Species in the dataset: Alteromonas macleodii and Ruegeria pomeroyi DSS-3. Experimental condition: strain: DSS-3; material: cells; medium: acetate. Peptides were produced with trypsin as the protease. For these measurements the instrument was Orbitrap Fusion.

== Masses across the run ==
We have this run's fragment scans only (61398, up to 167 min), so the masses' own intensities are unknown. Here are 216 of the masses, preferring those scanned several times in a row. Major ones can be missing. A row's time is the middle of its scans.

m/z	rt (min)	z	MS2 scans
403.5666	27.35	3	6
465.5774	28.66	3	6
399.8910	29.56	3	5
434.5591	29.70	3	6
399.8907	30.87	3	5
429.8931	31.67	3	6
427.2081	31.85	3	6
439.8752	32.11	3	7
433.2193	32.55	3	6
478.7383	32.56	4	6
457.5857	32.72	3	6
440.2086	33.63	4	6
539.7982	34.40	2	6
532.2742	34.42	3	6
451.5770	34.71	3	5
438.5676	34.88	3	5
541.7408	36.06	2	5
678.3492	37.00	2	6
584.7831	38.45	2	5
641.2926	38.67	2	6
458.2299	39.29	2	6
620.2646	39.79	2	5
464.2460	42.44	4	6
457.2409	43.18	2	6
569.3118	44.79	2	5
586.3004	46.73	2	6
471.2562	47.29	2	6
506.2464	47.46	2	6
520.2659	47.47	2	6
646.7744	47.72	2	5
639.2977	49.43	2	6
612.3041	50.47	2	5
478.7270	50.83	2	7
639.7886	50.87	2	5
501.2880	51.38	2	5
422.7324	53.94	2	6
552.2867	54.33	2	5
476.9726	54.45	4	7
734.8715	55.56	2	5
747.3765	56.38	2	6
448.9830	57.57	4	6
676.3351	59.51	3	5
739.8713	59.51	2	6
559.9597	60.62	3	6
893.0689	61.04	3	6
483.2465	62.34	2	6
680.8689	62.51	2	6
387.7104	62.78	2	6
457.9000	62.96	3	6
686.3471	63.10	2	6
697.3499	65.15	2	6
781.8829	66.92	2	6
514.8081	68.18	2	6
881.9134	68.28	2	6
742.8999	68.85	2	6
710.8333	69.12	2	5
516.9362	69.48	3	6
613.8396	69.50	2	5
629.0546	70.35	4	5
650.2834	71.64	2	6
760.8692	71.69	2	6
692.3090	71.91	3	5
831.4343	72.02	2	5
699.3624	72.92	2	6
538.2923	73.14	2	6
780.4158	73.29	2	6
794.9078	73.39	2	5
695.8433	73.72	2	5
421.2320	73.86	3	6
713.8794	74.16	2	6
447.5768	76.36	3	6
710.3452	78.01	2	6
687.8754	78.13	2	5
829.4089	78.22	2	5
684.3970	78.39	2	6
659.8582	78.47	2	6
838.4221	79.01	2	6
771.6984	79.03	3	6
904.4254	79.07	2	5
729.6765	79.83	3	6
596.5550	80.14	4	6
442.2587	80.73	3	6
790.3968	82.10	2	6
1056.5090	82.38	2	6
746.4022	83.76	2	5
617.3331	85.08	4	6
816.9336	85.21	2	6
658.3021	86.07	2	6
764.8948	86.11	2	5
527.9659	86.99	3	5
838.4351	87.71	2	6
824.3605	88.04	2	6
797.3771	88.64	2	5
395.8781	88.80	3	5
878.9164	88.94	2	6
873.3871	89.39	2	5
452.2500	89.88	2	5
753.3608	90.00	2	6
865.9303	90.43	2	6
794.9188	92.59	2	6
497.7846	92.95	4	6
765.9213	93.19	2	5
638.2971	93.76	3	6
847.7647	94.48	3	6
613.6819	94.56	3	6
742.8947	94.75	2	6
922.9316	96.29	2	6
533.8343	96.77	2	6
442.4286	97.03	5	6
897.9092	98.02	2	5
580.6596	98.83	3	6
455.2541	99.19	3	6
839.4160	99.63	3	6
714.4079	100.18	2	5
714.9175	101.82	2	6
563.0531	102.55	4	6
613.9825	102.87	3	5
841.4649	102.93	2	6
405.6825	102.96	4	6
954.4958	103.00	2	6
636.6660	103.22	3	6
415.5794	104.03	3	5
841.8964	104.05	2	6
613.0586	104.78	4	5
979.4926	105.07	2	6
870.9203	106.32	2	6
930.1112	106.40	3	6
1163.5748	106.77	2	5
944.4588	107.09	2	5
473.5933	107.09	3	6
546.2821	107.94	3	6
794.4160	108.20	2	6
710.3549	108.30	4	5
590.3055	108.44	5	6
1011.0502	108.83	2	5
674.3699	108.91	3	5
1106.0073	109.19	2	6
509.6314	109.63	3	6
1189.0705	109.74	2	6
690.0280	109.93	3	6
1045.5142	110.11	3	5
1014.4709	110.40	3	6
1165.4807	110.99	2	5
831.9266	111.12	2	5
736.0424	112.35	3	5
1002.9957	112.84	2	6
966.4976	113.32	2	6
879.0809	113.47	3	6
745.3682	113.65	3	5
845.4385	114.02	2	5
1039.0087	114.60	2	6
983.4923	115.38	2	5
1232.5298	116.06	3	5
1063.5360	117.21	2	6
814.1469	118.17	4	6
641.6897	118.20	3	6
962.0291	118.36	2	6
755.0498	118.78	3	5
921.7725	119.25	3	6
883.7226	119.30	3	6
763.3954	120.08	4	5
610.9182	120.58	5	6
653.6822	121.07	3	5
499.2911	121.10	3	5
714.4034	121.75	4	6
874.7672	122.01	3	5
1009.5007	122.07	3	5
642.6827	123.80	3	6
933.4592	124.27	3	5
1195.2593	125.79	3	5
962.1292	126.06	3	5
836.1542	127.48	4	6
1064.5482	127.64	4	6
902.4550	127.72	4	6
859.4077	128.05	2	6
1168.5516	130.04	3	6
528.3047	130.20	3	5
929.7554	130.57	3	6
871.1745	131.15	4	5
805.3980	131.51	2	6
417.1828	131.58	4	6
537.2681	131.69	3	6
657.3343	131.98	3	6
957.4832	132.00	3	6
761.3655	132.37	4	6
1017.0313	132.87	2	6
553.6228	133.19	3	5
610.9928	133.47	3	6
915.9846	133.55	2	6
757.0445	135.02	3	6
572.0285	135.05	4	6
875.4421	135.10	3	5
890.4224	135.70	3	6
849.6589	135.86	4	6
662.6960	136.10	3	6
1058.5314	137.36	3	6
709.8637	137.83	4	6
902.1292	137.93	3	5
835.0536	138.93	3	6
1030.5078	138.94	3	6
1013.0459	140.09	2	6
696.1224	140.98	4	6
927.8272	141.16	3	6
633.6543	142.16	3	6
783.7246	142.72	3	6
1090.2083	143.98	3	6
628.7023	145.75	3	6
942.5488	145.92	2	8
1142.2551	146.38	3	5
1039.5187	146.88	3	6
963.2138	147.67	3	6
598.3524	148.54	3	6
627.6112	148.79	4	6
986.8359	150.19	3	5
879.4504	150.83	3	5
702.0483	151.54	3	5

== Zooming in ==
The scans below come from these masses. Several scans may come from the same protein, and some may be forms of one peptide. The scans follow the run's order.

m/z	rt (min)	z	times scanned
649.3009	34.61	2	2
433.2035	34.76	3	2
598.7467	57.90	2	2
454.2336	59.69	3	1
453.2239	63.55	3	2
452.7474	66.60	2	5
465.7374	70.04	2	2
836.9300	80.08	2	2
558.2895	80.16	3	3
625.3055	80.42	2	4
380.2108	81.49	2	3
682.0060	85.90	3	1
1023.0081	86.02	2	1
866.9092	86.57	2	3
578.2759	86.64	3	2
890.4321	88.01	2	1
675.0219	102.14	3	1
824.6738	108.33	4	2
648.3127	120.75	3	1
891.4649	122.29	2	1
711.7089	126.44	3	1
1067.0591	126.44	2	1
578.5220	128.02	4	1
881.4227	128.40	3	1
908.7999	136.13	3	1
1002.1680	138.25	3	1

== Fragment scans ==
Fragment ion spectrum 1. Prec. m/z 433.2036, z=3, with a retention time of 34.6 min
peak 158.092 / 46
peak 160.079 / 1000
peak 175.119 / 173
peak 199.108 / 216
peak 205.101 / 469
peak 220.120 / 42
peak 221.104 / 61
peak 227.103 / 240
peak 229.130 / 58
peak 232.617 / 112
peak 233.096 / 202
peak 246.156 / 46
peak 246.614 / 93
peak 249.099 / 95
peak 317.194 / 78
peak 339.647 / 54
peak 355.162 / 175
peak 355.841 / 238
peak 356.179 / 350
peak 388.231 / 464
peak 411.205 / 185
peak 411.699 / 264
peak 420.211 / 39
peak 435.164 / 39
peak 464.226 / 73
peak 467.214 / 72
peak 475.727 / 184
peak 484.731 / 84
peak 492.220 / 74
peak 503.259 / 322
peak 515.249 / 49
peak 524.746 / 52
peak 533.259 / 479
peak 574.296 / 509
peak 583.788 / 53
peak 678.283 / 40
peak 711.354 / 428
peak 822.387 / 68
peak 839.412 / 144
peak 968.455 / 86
Top hit: MTPEQHADAAAR - 99%
Peak identities: y1-NH3 158.09 | y1 175.12 | int. TP 199.11 | a2 205.10 | int. PE 227.10 | y2-NH3 229.13 | b2 233.10 | y2 246.16 | y3 317.19 | int. PEQ 355.16 | y10+++ 355.84 | y7++ 356.18 | y4 388.23 | y8-H2O++ 411.21 | y8-NH3++ 411.70 | y8++ 420.21 | y9-H2O++ 475.73 | y9++ 484.73 | int. PEQH 492.22 | y5 503.26 | y10-NH3++ 524.75 | y10++ 533.26 | y6 574.30 | y11++ 583.79 | int. PEQHAD 678.28 | y7 711.35 | y8-NH3 822.39 | y8 839.41 | y9 968.46

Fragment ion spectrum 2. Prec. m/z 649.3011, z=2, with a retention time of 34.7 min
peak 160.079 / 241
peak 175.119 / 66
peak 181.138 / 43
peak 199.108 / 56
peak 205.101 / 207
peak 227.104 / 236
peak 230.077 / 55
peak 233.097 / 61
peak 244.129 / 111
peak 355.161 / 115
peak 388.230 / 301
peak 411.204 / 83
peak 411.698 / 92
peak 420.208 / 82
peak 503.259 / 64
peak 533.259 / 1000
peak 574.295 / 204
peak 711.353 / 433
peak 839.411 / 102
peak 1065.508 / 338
The same neutral mass as scan 1, in a different charge state and at about the same time. The peaks in common include that scan's y1, y4, y5, y6, y7, y8, y8++ and y10++.
Top hit: MTPEQHADAAAR - 99%
Peak identities: y1 175.12 | int. TP 199.11 | a2 205.10 | int. PE 227.10 | b2 233.10 | int. PEQ 355.16 | y4 388.23 | y8-H2O++ 411.20 | y8-NH3++ 411.70 | y8++ 420.21 | y5 503.26 | y10++ 533.26 | y6 574.30 | y7 711.35 | y8 839.41 | y10 1065.51

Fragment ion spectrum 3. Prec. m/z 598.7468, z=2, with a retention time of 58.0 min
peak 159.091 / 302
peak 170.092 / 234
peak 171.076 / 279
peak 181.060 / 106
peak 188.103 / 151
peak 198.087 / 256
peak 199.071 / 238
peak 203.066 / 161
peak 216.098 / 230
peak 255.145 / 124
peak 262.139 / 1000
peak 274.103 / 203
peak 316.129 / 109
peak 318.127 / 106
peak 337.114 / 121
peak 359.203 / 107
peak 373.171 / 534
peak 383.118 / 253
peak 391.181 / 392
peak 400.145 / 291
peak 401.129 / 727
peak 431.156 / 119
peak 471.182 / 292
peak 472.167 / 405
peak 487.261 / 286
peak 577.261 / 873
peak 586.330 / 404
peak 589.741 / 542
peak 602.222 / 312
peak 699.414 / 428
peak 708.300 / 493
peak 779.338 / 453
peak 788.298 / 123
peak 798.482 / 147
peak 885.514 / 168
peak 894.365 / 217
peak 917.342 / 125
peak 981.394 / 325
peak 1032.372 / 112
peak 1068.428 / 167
Top hit: none found
Part of the spectrum fits: NEHKPGNMSVLVQSPR (3+, m/z 598.31): y3 359.20 | y4 487.26 | y5 586.33 | y6 699.41 | y7 798.48 | y8 885.51

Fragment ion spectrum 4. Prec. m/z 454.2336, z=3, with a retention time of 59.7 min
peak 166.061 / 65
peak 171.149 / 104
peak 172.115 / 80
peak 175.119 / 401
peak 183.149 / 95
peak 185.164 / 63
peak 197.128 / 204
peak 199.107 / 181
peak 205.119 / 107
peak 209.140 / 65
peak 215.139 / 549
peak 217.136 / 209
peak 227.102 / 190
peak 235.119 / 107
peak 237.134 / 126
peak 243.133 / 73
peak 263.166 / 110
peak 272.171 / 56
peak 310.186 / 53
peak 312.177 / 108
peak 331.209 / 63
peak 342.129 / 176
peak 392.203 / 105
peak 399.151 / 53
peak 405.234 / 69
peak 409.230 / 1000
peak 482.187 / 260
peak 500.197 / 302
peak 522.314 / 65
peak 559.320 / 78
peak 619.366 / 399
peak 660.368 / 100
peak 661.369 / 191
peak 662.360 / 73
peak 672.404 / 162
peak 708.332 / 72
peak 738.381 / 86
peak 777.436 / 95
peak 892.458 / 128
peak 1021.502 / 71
Top hit: ELPEDGTPLPHR - 99%
Peak identities: y1 175.12 | int. TP 199.11 | y3++ 205.12 | a2 215.14 | int. PE 227.10 | int. PH 235.12 | b2 243.13 | y5++ 310.19 | y2 312.18 | int. PED 342.13 | y3-NH3 392.20 | int. PEDG 399.15 | y3 409.23 | int. PEDGT 500.20 | y4 522.31 | y5 619.37 | y7 777.44 | y8 892.46 | y9 1021.50

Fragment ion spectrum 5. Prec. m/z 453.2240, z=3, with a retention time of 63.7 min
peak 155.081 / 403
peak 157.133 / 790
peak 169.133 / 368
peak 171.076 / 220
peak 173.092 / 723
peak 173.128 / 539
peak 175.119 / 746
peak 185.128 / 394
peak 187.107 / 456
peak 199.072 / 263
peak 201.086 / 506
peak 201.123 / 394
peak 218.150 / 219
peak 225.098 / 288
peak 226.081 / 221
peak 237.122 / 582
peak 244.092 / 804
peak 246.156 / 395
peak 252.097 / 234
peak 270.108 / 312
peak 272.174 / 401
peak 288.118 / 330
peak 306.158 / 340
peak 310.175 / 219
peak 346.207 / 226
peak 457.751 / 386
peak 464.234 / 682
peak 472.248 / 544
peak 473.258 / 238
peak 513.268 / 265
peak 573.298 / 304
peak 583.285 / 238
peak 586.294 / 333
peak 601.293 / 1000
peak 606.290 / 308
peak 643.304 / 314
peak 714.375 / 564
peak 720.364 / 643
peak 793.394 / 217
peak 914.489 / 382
Top hit: unassigned

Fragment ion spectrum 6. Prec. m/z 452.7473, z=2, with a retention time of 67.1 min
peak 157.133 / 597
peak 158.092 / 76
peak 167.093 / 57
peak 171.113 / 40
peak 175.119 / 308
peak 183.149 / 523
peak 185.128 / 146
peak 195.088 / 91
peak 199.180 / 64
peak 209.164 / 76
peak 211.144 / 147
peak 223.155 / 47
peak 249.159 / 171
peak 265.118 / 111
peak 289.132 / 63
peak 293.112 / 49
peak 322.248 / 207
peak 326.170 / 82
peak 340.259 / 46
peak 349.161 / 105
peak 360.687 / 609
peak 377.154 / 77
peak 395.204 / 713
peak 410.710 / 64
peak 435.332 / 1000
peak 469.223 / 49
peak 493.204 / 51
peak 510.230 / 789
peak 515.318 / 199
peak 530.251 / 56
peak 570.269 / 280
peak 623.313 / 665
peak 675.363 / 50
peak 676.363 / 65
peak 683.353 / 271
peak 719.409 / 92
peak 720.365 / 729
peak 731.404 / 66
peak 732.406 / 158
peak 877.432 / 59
Top hit: AIPLDGYR - 98%
Peak identities: a2 157.13 | y1-NH3 158.09 | y1 175.12 | int. IP-CO 183.15 | b2 185.13 | int. IP 211.14 | int. PLD 326.17 | y6++ 360.69 | y3 395.20 | y4-NH3 493.20 | y4 510.23 | y5 623.31 | y6 720.37

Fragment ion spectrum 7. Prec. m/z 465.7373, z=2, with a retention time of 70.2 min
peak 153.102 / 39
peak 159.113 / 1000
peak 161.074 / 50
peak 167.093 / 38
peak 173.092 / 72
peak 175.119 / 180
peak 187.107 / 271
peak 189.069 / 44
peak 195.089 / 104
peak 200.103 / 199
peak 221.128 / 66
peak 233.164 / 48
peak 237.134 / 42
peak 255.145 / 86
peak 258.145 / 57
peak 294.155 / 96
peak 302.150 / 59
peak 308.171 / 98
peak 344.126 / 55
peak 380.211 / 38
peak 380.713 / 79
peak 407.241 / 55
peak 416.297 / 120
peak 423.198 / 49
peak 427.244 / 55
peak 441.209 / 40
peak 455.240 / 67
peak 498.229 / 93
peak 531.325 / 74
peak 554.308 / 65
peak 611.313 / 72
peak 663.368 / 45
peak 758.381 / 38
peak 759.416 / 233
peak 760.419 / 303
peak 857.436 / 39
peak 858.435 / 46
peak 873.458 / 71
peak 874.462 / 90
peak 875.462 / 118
Top hit: ATFLGHVEG - 90%
Peak identities: b2 173.09 | b3-H2O 302.15 | y4-H2O 423.20 | y4 441.21 | y5 498.23 | y6 611.31 | y7 758.38

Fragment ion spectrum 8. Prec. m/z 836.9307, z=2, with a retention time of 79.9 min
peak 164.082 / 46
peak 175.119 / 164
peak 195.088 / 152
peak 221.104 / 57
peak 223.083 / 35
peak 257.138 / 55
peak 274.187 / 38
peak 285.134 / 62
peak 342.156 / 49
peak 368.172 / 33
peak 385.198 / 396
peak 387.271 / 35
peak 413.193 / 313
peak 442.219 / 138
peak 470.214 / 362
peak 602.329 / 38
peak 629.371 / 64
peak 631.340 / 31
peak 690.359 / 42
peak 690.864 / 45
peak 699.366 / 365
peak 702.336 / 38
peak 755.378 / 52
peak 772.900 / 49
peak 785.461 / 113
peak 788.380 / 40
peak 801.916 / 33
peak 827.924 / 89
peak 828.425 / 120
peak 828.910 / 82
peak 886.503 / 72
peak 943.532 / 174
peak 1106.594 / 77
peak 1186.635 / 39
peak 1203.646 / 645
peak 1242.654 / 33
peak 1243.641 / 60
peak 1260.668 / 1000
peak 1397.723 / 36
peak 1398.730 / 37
Top hit: AGFHGPYGTGVNQLVR - 99%
Peak identities: y1 175.12 | int. HG 195.09 | int. FH-CO 257.14 | y2 274.19 | int. FH 285.13 | int. GFH 342.16 | a4 385.20 | y3 387.27 | b4 413.19 | a5 442.22 | b5 470.21 | y11++ 602.33 | y5 629.37 | y13-H2O++ 690.36 | y13-H2O++ isotope 690.86 | y13++ 699.37 | y14++ 772.90 | y7 785.46 | parent-H2O++ 827.92 | parent-H2O++ isotope 828.43 | y8 886.50 | y9 943.53 | y10 1106.59 | y11 1203.65 | y12-H2O 1242.65 | y12-NH3 1243.64 | y12 1260.67 | y13 1397.72 | y13 isotope 1398.73

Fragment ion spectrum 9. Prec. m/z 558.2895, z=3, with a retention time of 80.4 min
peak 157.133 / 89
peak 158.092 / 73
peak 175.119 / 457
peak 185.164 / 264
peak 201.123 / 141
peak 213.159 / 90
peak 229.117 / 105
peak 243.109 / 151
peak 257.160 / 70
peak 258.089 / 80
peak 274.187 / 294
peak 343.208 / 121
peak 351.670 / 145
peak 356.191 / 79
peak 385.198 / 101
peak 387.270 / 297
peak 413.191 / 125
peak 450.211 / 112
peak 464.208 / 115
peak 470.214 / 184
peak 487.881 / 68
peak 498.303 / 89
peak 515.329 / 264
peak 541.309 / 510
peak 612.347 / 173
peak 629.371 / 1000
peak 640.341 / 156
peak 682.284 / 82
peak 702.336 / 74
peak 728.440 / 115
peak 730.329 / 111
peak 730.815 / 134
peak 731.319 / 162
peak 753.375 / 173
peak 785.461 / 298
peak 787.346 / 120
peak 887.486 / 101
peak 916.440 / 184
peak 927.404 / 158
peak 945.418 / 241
Same neutral mass as scan 8, at another charge and at about the same time. Shared peaks include that scan's b4, b5, y1, y2, y3, y5 and y7.
Top hit: AGFHGPYGTGVNQLVR - 99%
Peak identities: y1-NH3 158.09 | y1 175.12 | int. LV-CO 185.16 | int. LV 213.16 | int. NQ 243.11 | y2-NH3 257.16 | y2 274.19 | int. NQL 356.19 | a4 385.20 | y3 387.27 | b4 413.19 | b10-H2O++ 464.21 | b5 470.21 | y4-NH3 498.30 | y4 515.33 | y5-NH3 612.35 | y5 629.37 | a7 702.34 | y6 728.44 | b7 730.33 | y7 785.46 | b8 787.35 | b10-H2O 927.40 | b10 945.42

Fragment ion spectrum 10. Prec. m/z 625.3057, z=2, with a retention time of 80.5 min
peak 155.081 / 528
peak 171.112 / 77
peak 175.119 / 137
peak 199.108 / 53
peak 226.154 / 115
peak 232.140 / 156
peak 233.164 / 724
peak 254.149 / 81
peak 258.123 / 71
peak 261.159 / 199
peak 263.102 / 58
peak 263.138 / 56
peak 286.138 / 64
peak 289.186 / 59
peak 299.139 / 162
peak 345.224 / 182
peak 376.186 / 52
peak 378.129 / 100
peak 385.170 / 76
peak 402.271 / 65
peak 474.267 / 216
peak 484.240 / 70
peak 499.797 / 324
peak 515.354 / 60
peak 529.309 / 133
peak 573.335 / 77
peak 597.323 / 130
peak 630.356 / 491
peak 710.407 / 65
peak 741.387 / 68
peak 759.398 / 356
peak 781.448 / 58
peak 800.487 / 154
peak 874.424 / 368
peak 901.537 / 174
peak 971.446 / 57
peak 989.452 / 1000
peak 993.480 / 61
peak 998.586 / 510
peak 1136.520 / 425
Top hit: IFDDEGVEIGR - 99%
Peak identities: int. IG 171.11 | y1 175.12 | y2 232.14 | a2 233.16 | b2 261.16 | int. FD 263.10 | int. EGV 286.14 | y3 345.22 | b3 376.19 | int. FDD 378.13 | y4 474.27 | y5 573.34 | y6 630.36 | y7-H2O 741.39 | y7 759.40 | y8 874.42 | y9-H2O 971.45 | y9 989.45 | y10 1136.52

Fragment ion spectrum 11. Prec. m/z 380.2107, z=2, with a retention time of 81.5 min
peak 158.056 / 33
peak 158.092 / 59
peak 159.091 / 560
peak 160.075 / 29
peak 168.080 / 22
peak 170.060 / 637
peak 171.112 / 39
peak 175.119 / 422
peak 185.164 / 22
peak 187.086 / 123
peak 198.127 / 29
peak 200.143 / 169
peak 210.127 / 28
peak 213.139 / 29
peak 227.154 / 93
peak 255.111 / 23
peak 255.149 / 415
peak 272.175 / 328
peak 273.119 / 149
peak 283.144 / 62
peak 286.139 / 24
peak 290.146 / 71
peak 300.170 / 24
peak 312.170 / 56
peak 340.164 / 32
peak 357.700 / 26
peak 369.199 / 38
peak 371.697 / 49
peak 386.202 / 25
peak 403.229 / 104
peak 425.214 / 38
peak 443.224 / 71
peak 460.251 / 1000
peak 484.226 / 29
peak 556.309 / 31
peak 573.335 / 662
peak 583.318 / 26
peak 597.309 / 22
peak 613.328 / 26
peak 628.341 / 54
Top hit: no reliable match

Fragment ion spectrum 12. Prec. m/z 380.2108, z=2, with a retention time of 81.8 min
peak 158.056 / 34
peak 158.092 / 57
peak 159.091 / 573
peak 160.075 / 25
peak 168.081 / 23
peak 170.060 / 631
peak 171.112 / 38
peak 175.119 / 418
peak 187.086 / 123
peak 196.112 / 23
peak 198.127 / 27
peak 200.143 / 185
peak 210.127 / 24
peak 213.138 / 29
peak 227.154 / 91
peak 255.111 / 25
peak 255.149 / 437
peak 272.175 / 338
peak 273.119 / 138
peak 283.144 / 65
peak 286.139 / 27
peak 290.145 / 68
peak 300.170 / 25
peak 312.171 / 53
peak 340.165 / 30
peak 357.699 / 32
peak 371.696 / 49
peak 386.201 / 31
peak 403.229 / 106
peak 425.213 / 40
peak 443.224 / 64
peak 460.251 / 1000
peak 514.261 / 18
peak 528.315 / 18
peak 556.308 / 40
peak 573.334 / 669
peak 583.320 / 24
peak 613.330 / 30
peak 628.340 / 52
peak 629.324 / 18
Top hit: KAADQAR - 30%
Peak identities: y1-NH3 158.09 | y1 175.12 | b2 200.14 | parent-NH3++ 371.70 | b4 386.20 | b5 514.26

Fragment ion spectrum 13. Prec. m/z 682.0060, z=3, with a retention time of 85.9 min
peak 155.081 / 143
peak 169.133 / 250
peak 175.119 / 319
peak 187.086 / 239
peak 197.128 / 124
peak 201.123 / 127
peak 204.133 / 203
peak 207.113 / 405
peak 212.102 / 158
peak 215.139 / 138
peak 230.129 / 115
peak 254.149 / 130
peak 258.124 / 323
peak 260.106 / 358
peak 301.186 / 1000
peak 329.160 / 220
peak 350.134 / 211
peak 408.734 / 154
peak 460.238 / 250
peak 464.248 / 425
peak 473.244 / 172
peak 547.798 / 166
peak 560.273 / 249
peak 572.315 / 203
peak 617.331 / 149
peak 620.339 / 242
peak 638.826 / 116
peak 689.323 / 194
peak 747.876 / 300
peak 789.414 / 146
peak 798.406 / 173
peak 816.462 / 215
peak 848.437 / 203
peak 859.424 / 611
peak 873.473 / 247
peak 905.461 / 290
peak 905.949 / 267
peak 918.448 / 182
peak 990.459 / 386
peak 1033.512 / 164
Top hit: AWAAQQQGGIC[Carbamidomethyl]GPVGVYPGK - 90%
Peak identities: y2 204.13 | a2 230.13 | int. GPV 254.15 | b2 258.12 | y3 301.19 | b3 329.16 | y8++ 408.73 | y4 464.25 | y6 620.34 | y8 816.46 | y9 873.47 | y10 1033.51
Another precursor seems to contribute: AGMLMGLESPSNR (2+, m/z 681.83): y1 175.12 | b3 260.11 | y4 473.24 | y6 689.32 | y8 859.42 | y9 990.46

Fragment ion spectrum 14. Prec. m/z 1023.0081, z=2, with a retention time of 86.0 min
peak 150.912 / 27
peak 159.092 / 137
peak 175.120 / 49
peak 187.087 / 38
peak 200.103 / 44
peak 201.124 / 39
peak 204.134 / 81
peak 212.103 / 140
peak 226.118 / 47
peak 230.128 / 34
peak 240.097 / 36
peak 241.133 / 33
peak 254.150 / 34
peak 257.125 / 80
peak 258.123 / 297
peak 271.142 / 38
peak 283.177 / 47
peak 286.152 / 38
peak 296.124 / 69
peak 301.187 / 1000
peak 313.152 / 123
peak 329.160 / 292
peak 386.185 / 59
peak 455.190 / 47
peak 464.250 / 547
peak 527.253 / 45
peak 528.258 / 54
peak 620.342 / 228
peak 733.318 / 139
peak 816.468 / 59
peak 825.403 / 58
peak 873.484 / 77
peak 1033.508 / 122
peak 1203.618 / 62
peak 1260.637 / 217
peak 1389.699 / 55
Top hit: AWAAQQQGGIC[Carbamidomethyl]GPVGVYPGK isolated at M+1 - 98%
Peak identities: imm. W 159.09 | int. AQ 200.10 | y2 204.13 | a2 230.13 | int. GPV 254.15 | int. QQ 257.13 | b2 258.12 | int. AAQ 271.14 | y3-H2O 283.18 | y3 301.19 | b3 329.16 | y4 464.25 | b5 528.26 | y6 620.34 | y8 816.47 | y9 873.48 | y10 1033.51 | y12 1203.62 | y13 1260.64

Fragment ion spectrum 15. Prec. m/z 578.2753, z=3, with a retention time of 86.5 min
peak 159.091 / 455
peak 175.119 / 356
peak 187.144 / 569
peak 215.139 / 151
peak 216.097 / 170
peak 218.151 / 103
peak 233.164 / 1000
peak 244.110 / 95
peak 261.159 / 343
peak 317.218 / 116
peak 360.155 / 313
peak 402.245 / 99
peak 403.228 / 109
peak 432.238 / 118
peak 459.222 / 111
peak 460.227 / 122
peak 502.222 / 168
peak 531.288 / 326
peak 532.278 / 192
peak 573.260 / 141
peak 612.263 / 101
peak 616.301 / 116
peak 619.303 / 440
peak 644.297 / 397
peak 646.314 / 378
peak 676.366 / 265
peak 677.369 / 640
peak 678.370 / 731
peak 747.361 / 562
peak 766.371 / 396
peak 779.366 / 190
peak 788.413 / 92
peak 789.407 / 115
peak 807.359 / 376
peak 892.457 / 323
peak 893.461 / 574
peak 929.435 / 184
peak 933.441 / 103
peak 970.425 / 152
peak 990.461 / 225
Top hit: TLGDEGGIGWTDEQVR - 99%
Peak identities: imm. W 159.09 | y1 175.12 | a2 187.14 | b2 215.14 | y3 402.25 | y4 531.29 | b7-H2O 612.26 | y5 646.31 | y6 747.36 | y7 933.44 | y8 990.46
Another precursor seems to contribute: RTEDAAYYFSEVER (3+, m/z 579.27): y3 403.23 | b4 502.22 | b5 573.26 | y5 619.30 | b6 644.30 | y6 766.37 | b7 807.36 | y7 929.44 | b8 970.43

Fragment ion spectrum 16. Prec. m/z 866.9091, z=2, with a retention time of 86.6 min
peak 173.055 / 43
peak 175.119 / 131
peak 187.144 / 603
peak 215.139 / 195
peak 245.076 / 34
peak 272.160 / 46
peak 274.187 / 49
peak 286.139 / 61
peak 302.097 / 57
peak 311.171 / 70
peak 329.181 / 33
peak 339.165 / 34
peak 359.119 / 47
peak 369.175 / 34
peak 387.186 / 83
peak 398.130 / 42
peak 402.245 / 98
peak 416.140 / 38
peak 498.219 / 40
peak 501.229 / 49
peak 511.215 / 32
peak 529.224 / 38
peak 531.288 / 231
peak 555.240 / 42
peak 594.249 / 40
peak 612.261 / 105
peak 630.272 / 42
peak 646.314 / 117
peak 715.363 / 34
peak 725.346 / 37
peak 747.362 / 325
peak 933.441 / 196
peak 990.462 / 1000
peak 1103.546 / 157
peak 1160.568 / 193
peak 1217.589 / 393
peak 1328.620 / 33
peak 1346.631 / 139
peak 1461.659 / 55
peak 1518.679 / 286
Same neutral mass as scan 15, at another charge and at about the same time. Recurring here: that scan's b2, y1, y3, y4, y5, y6, y7 and y8.
Top hit: TLGDEGGIGWTDEQVR - 99%
Peak identities: int. GD 173.06 | y1 175.12 | a2 187.14 | b2 215.14 | int. DE 245.08 | b3 272.16 | y2 274.19 | int. LGD 286.14 | int. GDE 302.10 | int. GDEG 359.12 | b4-H2O 369.18 | b4 387.19 | y3 402.25 | b5-H2O 498.22 | y4 531.29 | b6-H2O 555.24 | b7-H2O 612.26 | b7 630.27 | y5 646.31 | b8-H2O 725.35 | y6 747.36 | y7 933.44 | y8 990.46 | y9 1103.55 | y10 1160.57 | y11 1217.59 | y12-H2O 1328.62 | y12 1346.63 | y13 1461.66 | y14 1518.68

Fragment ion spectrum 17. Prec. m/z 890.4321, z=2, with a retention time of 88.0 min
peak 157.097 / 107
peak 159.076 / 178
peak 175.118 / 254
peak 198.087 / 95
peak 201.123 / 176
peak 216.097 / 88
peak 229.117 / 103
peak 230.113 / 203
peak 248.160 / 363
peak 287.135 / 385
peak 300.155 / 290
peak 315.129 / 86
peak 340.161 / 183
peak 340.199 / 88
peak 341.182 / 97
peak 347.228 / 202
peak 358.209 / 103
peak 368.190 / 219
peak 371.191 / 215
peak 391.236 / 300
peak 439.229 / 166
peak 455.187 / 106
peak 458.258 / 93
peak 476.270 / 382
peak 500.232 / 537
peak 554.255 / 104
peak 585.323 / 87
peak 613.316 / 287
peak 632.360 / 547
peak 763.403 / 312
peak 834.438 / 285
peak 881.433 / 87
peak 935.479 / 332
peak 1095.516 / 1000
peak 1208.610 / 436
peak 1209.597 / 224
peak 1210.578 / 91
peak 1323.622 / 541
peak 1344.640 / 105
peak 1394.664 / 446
Top hit: VGTGAADLC[Carbamidomethyl]TAMGVEVTK - 99%
Peak identities: b2 157.10 | int. GT 159.08 | int. GTG-H2O 198.09 | int. VT 201.12 | int. GTG 216.10 | int. DL 229.12 | int. TGA 230.11 | y2 248.16 | int. GTGA 287.14 | int. ADL 300.16 | int. GAAD 315.13 | y3 347.23 | b5-H2O 368.19 | int. AADL 371.19 | b6-H2O 439.23 | y4-H2O 458.26 | y4 476.27 | b7-H2O 554.26 | y6 632.36 | y7 763.40 | y8 834.44 | parent-H2O++ 881.43 | y9 935.48 | y10 1095.52 | y11 1208.61 | y12 1323.62 | y13 1394.66

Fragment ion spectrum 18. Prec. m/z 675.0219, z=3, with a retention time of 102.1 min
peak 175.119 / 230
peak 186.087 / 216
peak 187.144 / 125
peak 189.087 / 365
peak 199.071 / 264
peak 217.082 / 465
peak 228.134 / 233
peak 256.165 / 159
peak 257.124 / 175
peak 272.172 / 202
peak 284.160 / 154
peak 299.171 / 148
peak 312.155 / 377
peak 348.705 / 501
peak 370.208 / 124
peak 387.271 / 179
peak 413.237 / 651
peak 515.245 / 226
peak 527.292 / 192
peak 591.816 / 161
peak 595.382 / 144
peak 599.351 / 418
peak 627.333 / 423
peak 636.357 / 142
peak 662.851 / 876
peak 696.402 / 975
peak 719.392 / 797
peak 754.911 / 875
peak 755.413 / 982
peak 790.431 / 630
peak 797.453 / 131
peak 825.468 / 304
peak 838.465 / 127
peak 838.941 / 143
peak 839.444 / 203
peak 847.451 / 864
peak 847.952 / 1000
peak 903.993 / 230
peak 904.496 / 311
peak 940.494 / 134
Top hit: DTLNAALAAELDATGAPRPR - 99%
Peak identities: y1 175.12 | int. NA 186.09 | a2 189.09 | b2-H2O 199.07 | b2 217.08 | int. LN 228.13 | int. AAL 256.17 | int. NAA 257.12 | y2 272.17 | int. LNA 299.17 | b3-H2O 312.16 | int. LNAA 370.21 | y8++ 413.24 | b5 515.25 | y10++ 527.29 | y11++ 591.82 | y12++ 627.33 | y6-NH3 636.36 | y13++ 662.85 | y14++ 719.39 | y15++ 754.91 | y15++ isotope 755.41 | y16++ 790.43 | y8 825.47 | y17-NH3++ 838.94 | y17-NH3++ isotope 839.44 | y17++ 847.45 | y17++ isotope 847.95 | y18++ 903.99 | y18++ isotope 904.50 | y9 940.49
Another precursor seems to contribute: LPTLGIAGDEDGSTPPDLVR (3+, m/z 675.02): y3 387.27 | b6 595.38 | y5 599.35 | y6 696.40 | y7 797.45 | b9 838.47

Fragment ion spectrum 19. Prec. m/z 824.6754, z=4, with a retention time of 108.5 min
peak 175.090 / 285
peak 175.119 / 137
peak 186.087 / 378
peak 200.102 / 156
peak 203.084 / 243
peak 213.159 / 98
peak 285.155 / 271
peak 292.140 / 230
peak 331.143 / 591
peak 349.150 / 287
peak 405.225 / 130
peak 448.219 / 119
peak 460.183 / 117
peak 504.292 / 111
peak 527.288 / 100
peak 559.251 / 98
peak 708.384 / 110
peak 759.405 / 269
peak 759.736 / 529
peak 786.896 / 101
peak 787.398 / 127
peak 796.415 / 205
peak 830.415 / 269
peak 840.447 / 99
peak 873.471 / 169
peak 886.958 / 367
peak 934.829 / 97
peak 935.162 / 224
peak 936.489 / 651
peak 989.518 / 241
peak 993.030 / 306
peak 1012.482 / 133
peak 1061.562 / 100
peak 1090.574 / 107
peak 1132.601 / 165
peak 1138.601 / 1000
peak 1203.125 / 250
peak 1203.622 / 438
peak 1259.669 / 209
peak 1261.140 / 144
Top hit: MAQYGQVIEPGHIVLSGSFIRPVEC[Carbamidomethyl]PPGTR - 99%
Peak identities: a2 175.09 | y1 175.12 | int. GQ 186.09 | int. AQ 200.10 | b2 203.08 | int. VI 213.16 | int. GQV 285.16 | int. PGH 292.14 | b3 331.14 | int. QYG 349.15 | int. PGHI 405.23 | int. YGQV 448.22 | int. SFIR 504.29 | y5 527.29 | y21+++ 759.41 | y21+++ isotope 759.74 | y14++ 786.90 | y14++ isotope 787.40 | y15++ 830.42 | y16++ 886.96 | y26+++ 934.83 | y26+++ isotope 935.16 | y17++ 936.49 | y18++ 993.03 | y9 1012.48 | y19++ 1061.56 | y21++ 1138.60 | y22++ 1203.13 | y22++ isotope 1203.62 | y23++ 1259.67

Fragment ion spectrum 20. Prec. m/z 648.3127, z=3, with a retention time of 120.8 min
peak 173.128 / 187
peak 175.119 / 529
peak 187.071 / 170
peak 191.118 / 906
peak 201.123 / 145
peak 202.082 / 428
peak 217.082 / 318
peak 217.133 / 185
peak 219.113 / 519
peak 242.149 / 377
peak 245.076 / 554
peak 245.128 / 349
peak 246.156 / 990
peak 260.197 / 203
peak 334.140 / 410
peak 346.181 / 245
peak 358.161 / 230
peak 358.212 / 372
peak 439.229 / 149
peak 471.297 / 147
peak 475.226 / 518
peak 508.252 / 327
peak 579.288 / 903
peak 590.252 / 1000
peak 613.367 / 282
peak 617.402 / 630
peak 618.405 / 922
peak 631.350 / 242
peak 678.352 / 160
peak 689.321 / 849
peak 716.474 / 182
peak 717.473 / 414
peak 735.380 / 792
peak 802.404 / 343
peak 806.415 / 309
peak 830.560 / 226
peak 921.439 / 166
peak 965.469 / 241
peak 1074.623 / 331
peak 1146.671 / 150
Top hit: AGGGTLYDLEYLVDENGR isolated at M+1 - 90%
Peak identities: y1 175.12 | y3 346.18 | int. DLE 358.16 | b6-H2O 439.23 | y4 475.23 | y5 590.25 | y6 689.32 | y7 802.40 | y8 965.47

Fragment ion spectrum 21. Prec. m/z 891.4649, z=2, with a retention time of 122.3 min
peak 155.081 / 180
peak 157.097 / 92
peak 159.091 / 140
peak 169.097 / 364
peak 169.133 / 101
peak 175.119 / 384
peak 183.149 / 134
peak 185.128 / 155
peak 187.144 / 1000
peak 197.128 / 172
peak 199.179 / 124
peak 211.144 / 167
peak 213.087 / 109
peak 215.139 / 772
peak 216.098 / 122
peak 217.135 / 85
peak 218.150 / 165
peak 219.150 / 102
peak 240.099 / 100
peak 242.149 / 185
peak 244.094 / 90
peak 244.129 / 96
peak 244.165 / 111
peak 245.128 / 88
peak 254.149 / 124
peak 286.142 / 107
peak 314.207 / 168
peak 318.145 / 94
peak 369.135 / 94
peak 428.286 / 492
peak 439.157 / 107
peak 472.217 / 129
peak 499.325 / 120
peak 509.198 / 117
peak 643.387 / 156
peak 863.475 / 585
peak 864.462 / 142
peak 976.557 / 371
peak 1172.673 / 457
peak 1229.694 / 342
Top hit: no peptide assigned
Part of the spectrum fits: AGYDFGPVLGYGVLGAAR (2+, m/z 891.96): y1 175.12 | y7 643.39 | y9 863.48 | y10 976.56 | y12 1172.67 | y13 1229.69

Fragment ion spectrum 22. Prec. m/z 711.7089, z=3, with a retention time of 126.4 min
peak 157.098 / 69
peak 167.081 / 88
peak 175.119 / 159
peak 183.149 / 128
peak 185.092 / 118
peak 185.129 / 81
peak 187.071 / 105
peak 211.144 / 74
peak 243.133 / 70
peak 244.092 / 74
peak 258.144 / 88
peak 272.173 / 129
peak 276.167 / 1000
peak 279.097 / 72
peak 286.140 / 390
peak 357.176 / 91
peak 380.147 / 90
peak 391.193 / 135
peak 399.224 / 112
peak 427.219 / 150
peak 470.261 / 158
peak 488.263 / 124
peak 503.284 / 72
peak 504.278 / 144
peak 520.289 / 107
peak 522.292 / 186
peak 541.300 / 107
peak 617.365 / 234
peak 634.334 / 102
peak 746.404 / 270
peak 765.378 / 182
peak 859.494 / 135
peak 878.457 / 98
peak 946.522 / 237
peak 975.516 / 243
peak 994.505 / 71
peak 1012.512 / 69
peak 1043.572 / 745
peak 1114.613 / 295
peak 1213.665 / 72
Top hit: ADVLAATDYVAPSLEILDTR - 99%
Peak identities: int. PS-CO 157.10 | int. PS-H2O 167.08 | y1 175.12 | int. PS 185.09 | int. LA 185.13 | b2 187.07 | int. LE 243.13 | a3 258.14 | y2 276.17 | int. DY 279.10 | b3 286.14 | int. TDY 380.15 | y3 391.19 | b4 399.22 | int. PSLE 427.22 | b5 470.26 | y4 504.28 | y9++ 522.29 | b6 541.30 | y5 617.37 | y6 746.40 | y7 859.49 | y8 946.52 | y9 1043.57 | y10 1114.61
Another precursor seems to contribute: GGELSYAAVGTFDNLNPFTR (3+, m/z 710.35): b3 244.09 | b4 357.18 | y4 520.29 | y5 634.33

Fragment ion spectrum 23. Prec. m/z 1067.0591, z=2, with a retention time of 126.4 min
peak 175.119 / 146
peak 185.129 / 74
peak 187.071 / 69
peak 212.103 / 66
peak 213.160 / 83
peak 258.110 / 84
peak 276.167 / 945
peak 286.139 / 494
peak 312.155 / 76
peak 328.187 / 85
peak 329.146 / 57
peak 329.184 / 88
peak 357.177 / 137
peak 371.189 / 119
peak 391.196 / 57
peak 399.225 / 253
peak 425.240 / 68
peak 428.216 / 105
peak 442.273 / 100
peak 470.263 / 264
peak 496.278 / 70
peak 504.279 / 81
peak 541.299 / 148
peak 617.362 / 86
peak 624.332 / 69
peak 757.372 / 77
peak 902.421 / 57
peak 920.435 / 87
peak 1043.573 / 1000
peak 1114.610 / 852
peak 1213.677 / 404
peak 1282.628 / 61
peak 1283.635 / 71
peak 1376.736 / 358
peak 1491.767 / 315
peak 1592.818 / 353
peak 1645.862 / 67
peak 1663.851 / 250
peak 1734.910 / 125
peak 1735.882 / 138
The same neutral mass as scan 22, in a different charge state and at about the same time. Recurring here: that scan's b6, y1, y2, y3, y4, y5, y9 and y10.
Top hit: ADVLAATDYVAPSLEILDTR - 99%
Peak identities: y1 175.12 | int. LA 185.13 | b2 187.07 | int. VL 213.16 | y2 276.17 | b3 286.14 | int. DVL 328.19 | y3 391.20 | b4 399.23 | b5 470.26 | y4 504.28 | b6 541.30 | y5 617.36 | b7-H2O 624.33 | b8 757.37 | b9-H2O 902.42 | b9 920.44 | y9 1043.57 | y10 1114.61 | y11 1213.68 | y12 1376.74 | y13 1491.77 | y14 1592.82 | y15 1663.85

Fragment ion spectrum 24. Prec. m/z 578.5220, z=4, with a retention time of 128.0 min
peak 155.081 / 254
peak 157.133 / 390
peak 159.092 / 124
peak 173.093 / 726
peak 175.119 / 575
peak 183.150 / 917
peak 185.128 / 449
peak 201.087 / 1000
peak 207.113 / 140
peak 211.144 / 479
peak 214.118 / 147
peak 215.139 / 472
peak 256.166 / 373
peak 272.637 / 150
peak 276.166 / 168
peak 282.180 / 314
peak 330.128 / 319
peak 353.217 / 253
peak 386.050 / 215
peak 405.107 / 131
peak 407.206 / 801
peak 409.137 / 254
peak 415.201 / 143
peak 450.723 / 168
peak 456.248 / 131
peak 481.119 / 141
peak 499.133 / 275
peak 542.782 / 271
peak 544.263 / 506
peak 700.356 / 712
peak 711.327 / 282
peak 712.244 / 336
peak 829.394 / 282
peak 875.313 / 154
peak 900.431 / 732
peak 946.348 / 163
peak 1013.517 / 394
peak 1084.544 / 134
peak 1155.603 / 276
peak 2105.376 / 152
Top hit: unassigned

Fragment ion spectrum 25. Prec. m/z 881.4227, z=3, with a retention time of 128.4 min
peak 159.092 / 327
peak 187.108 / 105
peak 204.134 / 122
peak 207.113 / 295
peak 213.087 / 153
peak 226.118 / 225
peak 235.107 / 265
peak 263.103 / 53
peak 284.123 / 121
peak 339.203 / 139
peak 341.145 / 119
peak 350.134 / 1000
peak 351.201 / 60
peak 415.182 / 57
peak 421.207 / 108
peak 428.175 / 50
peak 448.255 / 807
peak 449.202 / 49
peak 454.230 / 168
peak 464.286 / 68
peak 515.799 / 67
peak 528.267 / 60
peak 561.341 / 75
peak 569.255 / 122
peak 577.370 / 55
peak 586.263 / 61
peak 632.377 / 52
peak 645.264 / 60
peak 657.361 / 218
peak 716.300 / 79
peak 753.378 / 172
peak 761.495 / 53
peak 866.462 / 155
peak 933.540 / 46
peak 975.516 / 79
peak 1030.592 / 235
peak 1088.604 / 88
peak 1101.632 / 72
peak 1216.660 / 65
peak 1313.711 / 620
Top hit: DAGC[Carbamidomethyl]QIAPENSWPDAPGDAIIFGLK - 90%
Peak identities: imm. W 159.09 | int. APG 226.12 | int. PDA 284.12 | int. PEN 341.15 | int. PENS 428.18 | int. PGDAI 454.23 | y4 464.29 | y10++ 515.80 | y5 577.37 | b6 645.26 | y13++ 657.36 | b7 716.30 | y7 761.50 | y9 933.54 | y10 1030.59 | y11 1101.63 | y12 1216.66 | y13 1313.71
Another precursor seems to contribute: SFDVPQIDDLAIPFGK (2+, m/z 881.46): y2 204.13 | b2 235.11 | b3 350.13 | y3 351.20 | y4 448.26 | b4 449.20 | y5 561.34 | y6 632.38 | y9 975.52 | y10 1088.60

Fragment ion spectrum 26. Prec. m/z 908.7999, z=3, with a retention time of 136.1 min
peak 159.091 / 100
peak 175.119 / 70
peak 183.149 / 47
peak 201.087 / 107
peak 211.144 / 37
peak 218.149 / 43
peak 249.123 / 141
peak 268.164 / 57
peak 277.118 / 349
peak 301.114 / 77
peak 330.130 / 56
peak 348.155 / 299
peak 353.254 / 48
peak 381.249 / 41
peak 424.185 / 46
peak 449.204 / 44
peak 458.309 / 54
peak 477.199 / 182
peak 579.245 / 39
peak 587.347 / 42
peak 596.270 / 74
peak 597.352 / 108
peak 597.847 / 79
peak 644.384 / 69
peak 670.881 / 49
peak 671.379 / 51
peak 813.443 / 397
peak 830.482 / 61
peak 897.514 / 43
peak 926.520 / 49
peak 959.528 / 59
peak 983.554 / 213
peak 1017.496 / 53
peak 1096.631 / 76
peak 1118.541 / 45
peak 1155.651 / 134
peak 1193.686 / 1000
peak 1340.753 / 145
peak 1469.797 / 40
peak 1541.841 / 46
Top hit: NGEIEETGLGAGVLNDPVESVVWLAR - 60%
Peak identities: imm. W 159.09 | y1 175.12 | b3 301.11 | y5 644.38 | y7 830.48 | y8 959.53 | y10 1155.65
Another precursor seems to contribute: FEAEFPLGLPEELGLR (2+, m/z 908.98): b2 277.12 | b3 348.16 | y4 458.31 | b4 477.20 | y5 587.35 | y7 813.44 | y9 983.55 | y10 1096.63 | y11 1193.69 | y12 1340.75 | y13 1469.80

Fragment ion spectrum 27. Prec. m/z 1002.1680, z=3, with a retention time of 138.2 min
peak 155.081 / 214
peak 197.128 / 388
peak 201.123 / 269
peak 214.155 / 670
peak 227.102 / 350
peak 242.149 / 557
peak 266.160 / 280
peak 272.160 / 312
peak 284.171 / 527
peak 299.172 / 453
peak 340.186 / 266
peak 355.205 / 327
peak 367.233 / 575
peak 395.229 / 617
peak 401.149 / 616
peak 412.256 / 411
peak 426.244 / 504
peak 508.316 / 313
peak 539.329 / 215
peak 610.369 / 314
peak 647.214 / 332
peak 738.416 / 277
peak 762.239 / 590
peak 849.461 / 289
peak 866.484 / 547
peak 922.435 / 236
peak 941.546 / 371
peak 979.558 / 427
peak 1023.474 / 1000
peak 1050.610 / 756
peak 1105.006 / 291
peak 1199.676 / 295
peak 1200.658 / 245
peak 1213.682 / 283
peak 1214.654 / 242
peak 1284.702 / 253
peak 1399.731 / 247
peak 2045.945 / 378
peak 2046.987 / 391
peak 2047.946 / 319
Top hit: QIGLLSLAYPGMDMDDAYAIQQALAAHK - 99%
Peak identities: int. PG 155.08 | int. LS 201.12 | a2 214.16 | b2 242.15 | y2-H2O 266.16 | int. SLA 272.16 | y2 284.17 | b3 299.17 | y3 355.21 | b4-NH3 395.23 | int. PGMD 401.15 | b4 412.26 | y4 426.24 | b5-NH3 508.32 | y5 539.33 | y6 610.37 | int. PGMDMD 647.21 | y7 738.42 | y8-NH3 849.46 | y8 866.48 | b9-H2O 941.55 | y9 979.56 | y19++ 1023.47 | y10 1050.61 | y20++ 1105.01 | y11 1213.68 | y12 1284.70 | y13 1399.73 | y19 2045.95

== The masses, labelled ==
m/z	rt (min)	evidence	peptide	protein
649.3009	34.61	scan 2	MTPEQHADAAAR	2-oxo-hepta-3-ene-1,7-dioic acid hydratase, putative (Q5LLJ4)
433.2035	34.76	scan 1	MTPEQHADAAAR	2-oxo-hepta-3-ene-1,7-dioic acid hydratase, putative (Q5LLJ4)
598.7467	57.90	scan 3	unassigned	-
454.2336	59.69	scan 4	ELPEDGTPLPHR	lkr
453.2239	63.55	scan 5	unassigned	-
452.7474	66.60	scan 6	AIPLDGYR	lkr
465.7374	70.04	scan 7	ATFLGHVEG	lkr
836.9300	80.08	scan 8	AGFHGPYGTGVNQLVR	petC
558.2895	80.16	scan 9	AGFHGPYGTGVNQLVR	petC
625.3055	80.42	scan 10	IFDDEGVEIGR	petC
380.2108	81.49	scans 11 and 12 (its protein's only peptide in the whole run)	KAADQAR (only a guess)	infB, if the peptide is right (rests on one peptide)
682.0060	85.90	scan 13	AWAAQQQGGIC[Carbamidomethyl]GPVGVYPGK	lkr
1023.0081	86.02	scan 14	AWAAQQQGGIC[Carbamidomethyl]GPVGVYPGK isolated at M+1	lkr
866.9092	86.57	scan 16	TLGDEGGIGWTDEQVR	petC
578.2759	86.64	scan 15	TLGDEGGIGWTDEQVR	petC
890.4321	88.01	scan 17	VGTGAADLC[Carbamidomethyl]TAMGVEVTK	lkr
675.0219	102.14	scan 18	DTLNAALAAELDATGAPRPR	lkr
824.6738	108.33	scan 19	MAQYGQVIEPGHIVLSGSFIRPVEC[Carbamidomethyl]PPGTR	2-oxo-hepta-3-ene-1,7-dioic acid hydratase, putative (Q5LLJ4)
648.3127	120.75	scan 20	AGGGTLYDLEYLVDENGR isolated at M+1	lkr
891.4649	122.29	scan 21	unassigned	-
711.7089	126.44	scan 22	ADVLAATDYVAPSLEILDTR	2-oxo-hepta-3-ene-1,7-dioic acid hydratase, putative (Q5LLJ4)
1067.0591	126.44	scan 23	ADVLAATDYVAPSLEILDTR	2-oxo-hepta-3-ene-1,7-dioic acid hydratase, putative (Q5LLJ4)
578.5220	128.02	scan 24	unassigned	-
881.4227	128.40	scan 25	DAGC[Carbamidomethyl]QIAPENSWPDAPGDAIIFGLK	lkr
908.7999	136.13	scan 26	NGEIEETGLGAGVLNDPVESVVWLAR (uncertain)	2-oxo-hepta-3-ene-1,7-dioic acid hydratase, putative (Q5LLJ4), if the peptide is right
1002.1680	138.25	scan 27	QIGLLSLAYPGMDMDDAYAIQQALAAHK	2-oxo-hepta-3-ene-1,7-dioic acid hydratase, putative (Q5LLJ4)

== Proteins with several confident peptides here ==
- Scans 1, 2, 19, 22, 23 and 27: 4 peptides of 2-oxo-hepta-3-ene-1,7-dioic acid hydratase, putative (SPOA0024, Q5LLJ4). These scans cover residues 1-12, 22-49, 124-143 and 221-250 of its 266 residues. Scan 26 may belong here too.
- Scans 4, 6, 7, 13, 14, 17, 18, 20 and 25: 8 peptides of Saccharopine dehydrogenase [NAD(+), L-lysine-forming] (lkr, Q5LNA5). These scans cover residues 43-87, 110-127, 147-186, 196-213 and 342-350 of its 350 residues.
- Scans 8, 9, 10, 15 and 16: 3 peptides of Cytochrome c1 (petC, Q5LX54). These scans cover residues 73-88, 133-148 and 193-203 of its 287 residues.